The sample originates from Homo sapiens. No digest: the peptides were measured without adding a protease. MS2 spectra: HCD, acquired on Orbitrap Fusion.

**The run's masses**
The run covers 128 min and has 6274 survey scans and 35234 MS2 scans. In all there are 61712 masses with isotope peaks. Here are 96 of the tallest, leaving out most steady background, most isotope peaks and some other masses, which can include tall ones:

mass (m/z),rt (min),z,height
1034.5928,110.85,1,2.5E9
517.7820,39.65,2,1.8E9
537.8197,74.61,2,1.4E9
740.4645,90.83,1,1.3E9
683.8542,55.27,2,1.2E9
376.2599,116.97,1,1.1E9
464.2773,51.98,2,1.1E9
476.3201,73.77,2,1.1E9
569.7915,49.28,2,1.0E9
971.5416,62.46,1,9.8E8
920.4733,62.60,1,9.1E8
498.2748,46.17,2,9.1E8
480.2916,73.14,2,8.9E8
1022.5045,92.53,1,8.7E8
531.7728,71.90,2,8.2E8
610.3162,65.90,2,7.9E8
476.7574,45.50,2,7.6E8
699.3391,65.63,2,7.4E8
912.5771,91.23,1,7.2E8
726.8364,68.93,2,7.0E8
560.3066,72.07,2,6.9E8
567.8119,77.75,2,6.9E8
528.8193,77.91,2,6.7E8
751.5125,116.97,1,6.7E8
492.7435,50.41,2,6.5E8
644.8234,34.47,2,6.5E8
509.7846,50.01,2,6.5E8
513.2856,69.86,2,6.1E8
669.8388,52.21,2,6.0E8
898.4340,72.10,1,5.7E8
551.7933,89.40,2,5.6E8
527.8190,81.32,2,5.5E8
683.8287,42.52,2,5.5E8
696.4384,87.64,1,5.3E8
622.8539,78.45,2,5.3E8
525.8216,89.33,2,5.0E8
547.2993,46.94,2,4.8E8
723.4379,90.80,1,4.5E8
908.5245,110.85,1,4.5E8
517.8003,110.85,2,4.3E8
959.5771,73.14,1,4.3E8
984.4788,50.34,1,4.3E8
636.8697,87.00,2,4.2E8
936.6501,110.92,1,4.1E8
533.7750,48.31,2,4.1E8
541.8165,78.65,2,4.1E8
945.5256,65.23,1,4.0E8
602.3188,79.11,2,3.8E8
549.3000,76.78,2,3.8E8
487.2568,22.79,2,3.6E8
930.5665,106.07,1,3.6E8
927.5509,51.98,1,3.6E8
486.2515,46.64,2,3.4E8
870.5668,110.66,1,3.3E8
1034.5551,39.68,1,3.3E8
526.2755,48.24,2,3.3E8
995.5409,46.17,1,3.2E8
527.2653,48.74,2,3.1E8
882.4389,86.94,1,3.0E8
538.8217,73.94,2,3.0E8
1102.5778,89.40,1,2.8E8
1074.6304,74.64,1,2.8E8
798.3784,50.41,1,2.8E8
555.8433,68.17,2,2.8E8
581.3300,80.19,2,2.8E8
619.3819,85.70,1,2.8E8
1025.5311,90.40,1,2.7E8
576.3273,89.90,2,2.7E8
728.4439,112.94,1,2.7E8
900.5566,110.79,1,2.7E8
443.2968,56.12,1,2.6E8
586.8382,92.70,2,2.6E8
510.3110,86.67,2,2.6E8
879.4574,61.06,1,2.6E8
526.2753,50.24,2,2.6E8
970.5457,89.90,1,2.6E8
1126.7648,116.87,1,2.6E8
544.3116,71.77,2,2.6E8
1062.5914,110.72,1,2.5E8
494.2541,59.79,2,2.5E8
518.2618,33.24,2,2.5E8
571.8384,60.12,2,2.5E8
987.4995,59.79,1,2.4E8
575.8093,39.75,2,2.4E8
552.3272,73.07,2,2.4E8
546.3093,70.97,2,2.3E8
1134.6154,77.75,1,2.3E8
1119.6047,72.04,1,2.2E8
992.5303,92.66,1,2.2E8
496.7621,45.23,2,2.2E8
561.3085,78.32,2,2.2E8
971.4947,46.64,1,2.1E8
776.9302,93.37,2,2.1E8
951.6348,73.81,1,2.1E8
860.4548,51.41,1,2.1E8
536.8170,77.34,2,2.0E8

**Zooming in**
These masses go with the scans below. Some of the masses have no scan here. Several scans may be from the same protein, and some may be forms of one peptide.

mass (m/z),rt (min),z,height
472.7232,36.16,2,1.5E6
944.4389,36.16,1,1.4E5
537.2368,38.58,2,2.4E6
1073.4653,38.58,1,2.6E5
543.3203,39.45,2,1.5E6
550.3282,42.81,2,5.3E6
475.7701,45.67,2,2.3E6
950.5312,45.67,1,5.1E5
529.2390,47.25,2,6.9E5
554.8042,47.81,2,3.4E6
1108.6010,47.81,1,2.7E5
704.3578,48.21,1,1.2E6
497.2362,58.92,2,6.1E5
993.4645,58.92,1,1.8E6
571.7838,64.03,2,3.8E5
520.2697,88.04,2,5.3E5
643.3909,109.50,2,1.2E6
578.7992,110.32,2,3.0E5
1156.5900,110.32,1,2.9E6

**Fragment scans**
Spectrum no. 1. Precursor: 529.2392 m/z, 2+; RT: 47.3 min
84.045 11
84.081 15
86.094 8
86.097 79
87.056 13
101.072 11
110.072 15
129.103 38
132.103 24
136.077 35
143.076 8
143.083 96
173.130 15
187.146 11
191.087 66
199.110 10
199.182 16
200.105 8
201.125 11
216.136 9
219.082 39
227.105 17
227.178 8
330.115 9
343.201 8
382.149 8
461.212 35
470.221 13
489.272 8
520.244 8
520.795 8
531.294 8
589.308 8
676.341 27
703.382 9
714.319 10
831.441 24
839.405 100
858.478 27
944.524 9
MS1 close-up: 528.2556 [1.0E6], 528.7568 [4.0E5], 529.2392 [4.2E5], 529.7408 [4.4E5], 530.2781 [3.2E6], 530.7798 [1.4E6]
First choice: SMYSKPECL (99%)
Assignments: {"84.045": "imm E-H2O", "84.081": "imm K-NH3", "86.097": "imm L/I", "132.103": "y_1", "136.077": "imm Y", "191.087": "a_2", "199.110": "internal PE-CO", "216.136": "internal SK", "219.082": "b_2", "227.105": "internal PE", "330.115": "internal PEC", "382.149": "b_3", "461.212": "y_4", "589.308": "y_5", "676.341": "y_6", "839.405": "y_7"}

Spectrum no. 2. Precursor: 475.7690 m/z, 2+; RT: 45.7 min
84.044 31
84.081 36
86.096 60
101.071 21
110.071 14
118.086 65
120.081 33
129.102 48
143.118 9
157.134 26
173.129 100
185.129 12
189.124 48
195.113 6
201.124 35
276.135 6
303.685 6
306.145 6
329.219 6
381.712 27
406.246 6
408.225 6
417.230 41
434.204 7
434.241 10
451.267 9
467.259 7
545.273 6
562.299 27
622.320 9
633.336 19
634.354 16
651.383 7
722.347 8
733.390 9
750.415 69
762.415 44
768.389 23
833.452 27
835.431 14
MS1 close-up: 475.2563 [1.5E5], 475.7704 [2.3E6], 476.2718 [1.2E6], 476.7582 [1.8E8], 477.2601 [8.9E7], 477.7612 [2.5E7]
First choice: SIKTGFQAV (98%)
Assignments: {"84.044": "imm Q-NH3", "84.081": "imm K-NH3", "86.096": "imm L/I", "101.071": "imm Q", "118.086": "y_1", "120.081": "imm F", "173.129": "a_2", "189.124": "y_2", "201.124": "b_2", "276.135": "internal FQ", "306.145": "internal TGF", "329.219": "b_3", "381.712": "b_7^2", "408.225": "b_8-H2O^2", "417.230": "b_8^2", "434.204": "internal TGFQ", "434.241": "internal KTGF", "467.259": "precursor-NH3^2", "622.320": "y_6", "634.354": "b_6", "733.390": "y_7-NH3", "750.415": "y_7", "762.415": "b_7", "833.452": "b_8"}

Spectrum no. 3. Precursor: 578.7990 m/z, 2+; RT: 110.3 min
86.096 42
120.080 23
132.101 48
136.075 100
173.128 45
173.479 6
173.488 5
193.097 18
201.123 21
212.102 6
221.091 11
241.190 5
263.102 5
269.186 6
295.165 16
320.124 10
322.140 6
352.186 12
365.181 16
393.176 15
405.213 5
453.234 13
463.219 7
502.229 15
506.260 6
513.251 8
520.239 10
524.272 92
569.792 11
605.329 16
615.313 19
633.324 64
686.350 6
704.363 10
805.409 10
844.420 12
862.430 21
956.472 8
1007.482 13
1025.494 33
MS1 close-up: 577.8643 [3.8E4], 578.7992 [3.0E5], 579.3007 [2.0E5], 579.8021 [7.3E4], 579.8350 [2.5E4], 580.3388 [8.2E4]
First choice: SLFDGIATGYL (99%)
Assignments: {"86.096": "imm L/I", "120.080": "imm F", "132.101": "y_1", "136.075": "imm Y", "173.128": "a_2", "193.097": "internal GY-CO", "201.123": "b_2", "221.091": "internal GY", "263.102": "internal FD", "295.165": "y_2", "320.124": "internal FDG", "322.140": "internal TGY", "352.186": "y_3", "393.176": "internal ATGY", "453.234": "y_4", "463.219": "b_4", "502.229": "b_5-H2O", "506.260": "y_5-H2O", "520.239": "b_5", "524.272": "y_5", "569.792": "precursor-H2O^2", "605.329": "a_6", "615.313": "b_6-H2O", "633.324": "b_6", "686.350": "b_7-H2O", "704.363": "b_7", "805.409": "b_8", "844.420": "b_9-H2O", "862.430": "b_9", "956.472": "y_9", "1007.482": "b_10-H2O", "1025.494": "b_10"}

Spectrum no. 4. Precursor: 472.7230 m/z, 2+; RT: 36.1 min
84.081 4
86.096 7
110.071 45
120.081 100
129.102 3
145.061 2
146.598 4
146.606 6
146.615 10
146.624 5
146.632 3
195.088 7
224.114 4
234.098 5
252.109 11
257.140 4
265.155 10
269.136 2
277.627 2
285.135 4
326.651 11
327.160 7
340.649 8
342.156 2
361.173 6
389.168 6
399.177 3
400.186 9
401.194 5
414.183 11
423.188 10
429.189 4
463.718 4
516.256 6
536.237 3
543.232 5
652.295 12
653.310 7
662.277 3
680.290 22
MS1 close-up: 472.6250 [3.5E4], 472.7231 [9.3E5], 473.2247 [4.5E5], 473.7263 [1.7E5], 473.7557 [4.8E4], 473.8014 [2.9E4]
First choice: SGFHGGHFV (99%)
Assignments: {"110.071": "imm H", "120.081": "imm F", "145.061": "b_2", "195.088": "internal HG", "252.109": "internal HGG", "257.140": "internal FH-CO", "265.155": "y_2", "285.135": "internal FH", "327.160": "y_6^2", "340.649": "b_7^2", "342.156": "internal GFH", "389.168": "internal HGGH", "399.177": "internal GFHG", "401.194": "a_4", "414.183": "b_8^2", "429.189": "b_4", "463.718": "precursor-H2O^2", "516.256": "y_5", "543.232": "b_6", "652.295": "a_7", "653.310": "y_6", "662.277": "b_7-H2O", "680.290": "b_7"}

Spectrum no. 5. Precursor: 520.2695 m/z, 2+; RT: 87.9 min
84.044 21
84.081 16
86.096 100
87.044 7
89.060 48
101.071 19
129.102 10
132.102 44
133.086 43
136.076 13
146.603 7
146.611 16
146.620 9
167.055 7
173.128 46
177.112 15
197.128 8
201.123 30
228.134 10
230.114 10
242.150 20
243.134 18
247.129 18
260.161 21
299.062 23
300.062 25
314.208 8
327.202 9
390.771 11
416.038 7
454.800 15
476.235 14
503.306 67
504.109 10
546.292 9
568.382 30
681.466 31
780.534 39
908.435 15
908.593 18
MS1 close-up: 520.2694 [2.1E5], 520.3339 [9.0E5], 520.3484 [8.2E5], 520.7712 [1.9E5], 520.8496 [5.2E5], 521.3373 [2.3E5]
First choice: SLLSYTQDL (99%)
Assignments: {"84.044": "imm Q-NH3", "86.096": "imm L/I", "101.071": "imm Q", "132.102": "y_1", "136.076": "imm Y", "173.128": "a_2", "201.123": "b_2", "247.129": "y_2", "314.208": "b_3", "476.235": "y_4", "546.292": "b_5-H2O", "908.435": "b_8"}
Probably co-isolated: KLVNILVQL (2+, m/z 520.35): y_2 260.161, b_5 568.382, b_6 681.466, b_7 780.534, b_8 908.593

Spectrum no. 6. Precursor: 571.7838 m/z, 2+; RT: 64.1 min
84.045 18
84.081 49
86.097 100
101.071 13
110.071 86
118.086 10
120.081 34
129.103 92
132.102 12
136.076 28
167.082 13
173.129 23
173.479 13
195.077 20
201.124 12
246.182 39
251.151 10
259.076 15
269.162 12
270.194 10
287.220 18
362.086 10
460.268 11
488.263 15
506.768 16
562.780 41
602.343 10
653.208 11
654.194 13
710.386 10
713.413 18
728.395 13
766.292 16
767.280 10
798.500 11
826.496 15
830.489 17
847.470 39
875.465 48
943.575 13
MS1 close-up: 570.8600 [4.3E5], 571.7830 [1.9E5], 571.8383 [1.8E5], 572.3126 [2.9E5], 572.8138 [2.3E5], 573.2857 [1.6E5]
First choice: QM(+15.99)CEYLIKV (55%); alternatively QM(+15.99)CEYLLKV (35%)
Assignments for the first candidate: {"84.045": "imm E-H2O", "84.081": "imm K-NH3", "86.097": "imm L/I", "101.071": "a_1", "118.086": "y_1", "136.076": "imm Y", "246.182": "y_2", "259.076": "b_2-NH3", "362.086": "b_3-NH3", "562.780": "precursor-H2O^2", "653.208": "b_5-H2O", "654.194": "b_5-NH3", "766.292": "b_6-H2O", "767.280": "b_6-NH3"}

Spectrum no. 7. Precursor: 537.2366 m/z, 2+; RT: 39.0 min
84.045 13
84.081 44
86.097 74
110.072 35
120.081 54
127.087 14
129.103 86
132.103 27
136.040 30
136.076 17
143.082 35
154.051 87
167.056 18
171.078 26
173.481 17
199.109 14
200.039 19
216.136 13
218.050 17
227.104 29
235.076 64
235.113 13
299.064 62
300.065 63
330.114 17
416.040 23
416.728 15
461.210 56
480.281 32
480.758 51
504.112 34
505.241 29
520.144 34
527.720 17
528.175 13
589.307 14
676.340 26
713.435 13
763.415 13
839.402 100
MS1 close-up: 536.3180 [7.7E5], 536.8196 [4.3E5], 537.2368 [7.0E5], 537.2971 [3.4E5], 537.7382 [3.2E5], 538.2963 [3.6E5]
Relative to scan 1, the neutral mass is about 15.99 Da heavier. The peaks in common include scan 1's y_1, y_4, y_5, y_6 and y_7. Moved by the same mass: that scan's b_2 to 235.076.
First choice: SM(+15.99)YSKPECL (99%)
Assignments: {"84.045": "imm E-H2O", "84.081": "imm K-NH3", "86.097": "imm L/I", "132.103": "y_1", "136.076": "imm Y", "171.078": "b_2-CH4SO", "235.076": "b_2", "235.113": "y_2", "330.114": "internal PEC", "461.210": "y_4", "505.241": "precursor-CH4SO^2", "589.307": "y_5", "676.340": "y_6", "839.402": "y_7"}

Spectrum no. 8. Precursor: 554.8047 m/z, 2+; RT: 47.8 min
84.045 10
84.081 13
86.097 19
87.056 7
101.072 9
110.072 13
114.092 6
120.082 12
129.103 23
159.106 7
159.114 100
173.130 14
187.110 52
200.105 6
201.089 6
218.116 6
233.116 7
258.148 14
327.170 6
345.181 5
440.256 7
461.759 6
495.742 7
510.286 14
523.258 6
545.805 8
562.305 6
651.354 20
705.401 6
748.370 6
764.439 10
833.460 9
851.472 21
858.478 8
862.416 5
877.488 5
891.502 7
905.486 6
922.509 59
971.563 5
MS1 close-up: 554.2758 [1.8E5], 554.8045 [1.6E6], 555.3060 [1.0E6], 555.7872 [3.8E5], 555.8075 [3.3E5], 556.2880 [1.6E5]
First choice: SVASIKTGFQA (99%)
Assignments: {"84.045": "imm Q-NH3", "84.081": "imm K-NH3", "86.097": "imm L/I", "101.072": "imm Q", "120.082": "imm F", "159.114": "a_2", "187.110": "b_2", "200.105": "y_2-H2O", "201.089": "y_2-NH3", "218.116": "y_2", "258.148": "b_3", "327.170": "b_4-H2O", "345.181": "b_4", "440.256": "b_5-H2O", "461.759": "y_9^2", "510.286": "b_10^2", "523.258": "y_5", "545.805": "precursor-H2O^2", "651.354": "y_6", "764.439": "y_7", "833.460": "y_8-H2O", "851.472": "y_8", "891.502": "b_9", "905.486": "y_9-NH3", "922.509": "y_9"}

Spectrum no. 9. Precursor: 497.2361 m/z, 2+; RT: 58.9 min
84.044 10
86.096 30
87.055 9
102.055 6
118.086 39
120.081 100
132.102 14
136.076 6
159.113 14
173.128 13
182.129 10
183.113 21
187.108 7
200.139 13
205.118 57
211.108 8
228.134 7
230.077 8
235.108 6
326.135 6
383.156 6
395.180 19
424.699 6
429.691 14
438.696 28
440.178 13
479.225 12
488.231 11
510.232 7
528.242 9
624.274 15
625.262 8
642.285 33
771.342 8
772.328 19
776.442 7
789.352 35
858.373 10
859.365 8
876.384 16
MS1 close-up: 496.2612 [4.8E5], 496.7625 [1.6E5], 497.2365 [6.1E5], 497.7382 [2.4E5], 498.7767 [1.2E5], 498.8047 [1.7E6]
First choice: QVDGGANFSV (99%)
Assignments: {"84.044": "imm Q-NH3", "87.055": "imm N", "118.086": "y_1", "120.081": "imm F", "187.108": "y_2-H2O", "200.139": "a_2", "205.118": "y_2", "211.108": "b_2-NH3", "228.134": "b_2", "230.077": "internal DGG", "235.108": "internal FS", "326.135": "b_3-NH3", "383.156": "b_4-NH3", "440.178": "b_5-NH3", "488.231": "precursor-H2O^2", "510.232": "b_6-H2O", "528.242": "b_6", "624.274": "b_7-H2O", "625.262": "b_7-NH3", "642.285": "b_7", "771.342": "b_8-H2O", "772.328": "b_8-NH3", "789.352": "b_8", "858.373": "b_9-H2O", "859.365": "b_9-NH3", "876.384": "b_9"}

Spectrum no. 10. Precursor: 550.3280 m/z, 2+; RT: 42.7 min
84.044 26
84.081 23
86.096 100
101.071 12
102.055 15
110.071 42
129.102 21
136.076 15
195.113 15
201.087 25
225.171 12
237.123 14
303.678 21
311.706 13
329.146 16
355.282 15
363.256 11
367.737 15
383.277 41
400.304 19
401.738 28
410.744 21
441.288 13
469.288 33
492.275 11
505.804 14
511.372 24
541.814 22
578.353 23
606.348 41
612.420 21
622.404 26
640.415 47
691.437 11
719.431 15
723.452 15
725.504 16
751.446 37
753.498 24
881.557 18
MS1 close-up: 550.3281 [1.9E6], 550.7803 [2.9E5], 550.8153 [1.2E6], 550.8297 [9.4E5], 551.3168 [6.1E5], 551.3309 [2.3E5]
First choice: RLLKEIQEA (99%)
Assignments: {"84.044": "imm E-H2O", "84.081": "imm K-NH3", "86.096": "imm L/I", "101.071": "imm Q", "102.055": "imm E", "201.087": "y_2-H2O", "311.706": "b_5-H2O^2", "329.146": "y_3-H2O", "355.282": "a_3", "383.277": "b_3", "505.804": "b_8^2", "511.372": "b_4", "541.814": "precursor-NH3^2", "612.420": "a_5", "622.404": "b_5-H2O", "640.415": "b_5", "725.504": "a_6", "753.498": "b_6", "881.557": "b_7"}

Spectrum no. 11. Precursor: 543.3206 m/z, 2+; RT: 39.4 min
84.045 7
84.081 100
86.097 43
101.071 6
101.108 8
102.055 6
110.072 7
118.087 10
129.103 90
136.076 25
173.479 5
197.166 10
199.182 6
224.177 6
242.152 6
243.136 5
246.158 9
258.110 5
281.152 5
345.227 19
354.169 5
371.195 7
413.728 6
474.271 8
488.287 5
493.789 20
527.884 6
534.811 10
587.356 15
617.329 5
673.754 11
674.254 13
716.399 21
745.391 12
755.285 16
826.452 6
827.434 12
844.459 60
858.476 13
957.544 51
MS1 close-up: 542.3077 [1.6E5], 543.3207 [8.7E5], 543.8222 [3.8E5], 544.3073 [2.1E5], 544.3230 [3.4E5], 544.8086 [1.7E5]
First choice: KLQELEARV (99%)
Assignments: {"84.045": "imm E-H2O", "84.081": "imm K-NH3", "86.097": "imm L/I", "101.071": "imm Q", "101.108": "a_1", "102.055": "imm E", "118.087": "y_1", "224.177": "b_2-H2O", "242.152": "internal LQ", "243.136": "internal EL", "258.110": "internal QE", "345.227": "y_3", "371.195": "internal LQE", "413.728": "y_7-H2O^2", "474.271": "y_4", "534.811": "precursor-NH3^2", "587.356": "y_5", "716.399": "y_6", "826.452": "y_7-H2O", "827.434": "y_7-NH3", "844.459": "y_7", "957.544": "y_8"}

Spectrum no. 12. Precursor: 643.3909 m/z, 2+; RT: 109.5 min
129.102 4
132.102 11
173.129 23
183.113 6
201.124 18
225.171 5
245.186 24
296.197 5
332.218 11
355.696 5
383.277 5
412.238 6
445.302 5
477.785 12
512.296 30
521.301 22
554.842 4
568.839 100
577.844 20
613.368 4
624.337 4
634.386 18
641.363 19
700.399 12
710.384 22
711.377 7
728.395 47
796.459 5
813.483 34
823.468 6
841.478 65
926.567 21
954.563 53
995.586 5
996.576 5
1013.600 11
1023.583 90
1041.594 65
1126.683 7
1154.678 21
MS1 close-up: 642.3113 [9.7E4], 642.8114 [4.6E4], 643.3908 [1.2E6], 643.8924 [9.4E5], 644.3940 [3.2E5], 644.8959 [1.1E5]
First choice: RLLEESLLSLI (99%)
Assignments: {"132.102": "y_1", "173.129": "internal SL-CO", "183.113": "internal SL-H2O", "201.124": "internal SL", "245.186": "y_2", "332.218": "y_3", "355.696": "b_6-H2O^2", "383.277": "b_3", "412.238": "b_7-H2O^2", "445.302": "y_4", "477.785": "b_8^2", "512.296": "b_9-H2O^2", "521.301": "b_9^2", "568.839": "b_10-H2O^2", "577.844": "b_10^2", "613.368": "a_5", "624.337": "b_5-NH3", "634.386": "precursor-H2O^2", "641.363": "b_5", "700.399": "a_6", "710.384": "b_6-H2O", "728.395": "b_6", "813.483": "a_7", "823.468": "b_7-H2O", "841.478": "b_7", "926.567": "a_8", "954.563": "b_8", "1013.600": "a_9", "1023.583": "b_9-H2O", "1041.594": "b_9", "1126.683": "a_10", "1154.678": "b_10"}

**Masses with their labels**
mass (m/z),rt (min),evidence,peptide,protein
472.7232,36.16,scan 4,SGFHGGHFV,HNRNPH3
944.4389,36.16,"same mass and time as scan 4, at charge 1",SGFHGGHFV,HNRNPH3
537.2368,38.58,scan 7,SM(+15.99)YSKPECL,ASAP1
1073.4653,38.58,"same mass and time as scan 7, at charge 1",SM(+15.99)YSKPECL,ASAP1
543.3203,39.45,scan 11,KLQELEARV,SYNE3
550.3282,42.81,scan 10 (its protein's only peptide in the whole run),RLLKEIQEA,ARHGEF12 (rests on one peptide)
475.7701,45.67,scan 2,SIKTGFQAV,EIF2S2
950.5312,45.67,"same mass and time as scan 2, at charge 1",SIKTGFQAV,EIF2S2
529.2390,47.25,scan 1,SMYSKPECL,ASAP1
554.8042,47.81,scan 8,SVASIKTGFQA,EIF2S2
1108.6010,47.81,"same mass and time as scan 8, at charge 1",SVASIKTGFQA,EIF2S2
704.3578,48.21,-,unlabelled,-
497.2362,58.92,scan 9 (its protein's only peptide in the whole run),QVDGGANFSV,CPOX (rests on one peptide)
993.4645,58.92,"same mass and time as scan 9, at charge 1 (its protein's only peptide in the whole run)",QVDGGANFSV,CPOX (rests on one peptide)
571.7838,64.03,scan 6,QM(+15.99)CEYLIKV (I or L uncertain),ASAP1 (or a close relative)
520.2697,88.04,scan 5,SLLSYTQDL,DNMT3B
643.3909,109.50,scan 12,RLLEESLLSLI,SYNE3
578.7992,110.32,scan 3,SLFDGIATGYL,DNMT3B
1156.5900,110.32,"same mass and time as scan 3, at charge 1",SLFDGIATGYL,DNMT3B

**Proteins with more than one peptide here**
- Scans 1, 6 and 7: 2 peptides of Arf-GAP with SH3 domain, ANK repeat and PH domain-containing protein 1 (ASAP1, Q9ULH1). These scans cover residues 217-225 and 645-653 of its 1129 residues. 1 of the peptides could also come from a close relative.
- Scans 2 and 8: 2 peptides of Eukaryotic translation initiation factor 2 subunit 2 (EIF2S2, P20042). These scans cover residues 310-321 of its 333 residues.
- Scans 3 and 5: 2 peptides of DNA (cytosine-5)-methyltransferase 3B (DNMT3B, Q9UBC3). These scans cover residues 62-70 and 579-589 of its 853 residues.
- Scans 11 and 12: 2 peptides of Nesprin-3 (SYNE3, Q6ZMZ3). These scans cover residues 741-751 and 844-852 of its 975 residues.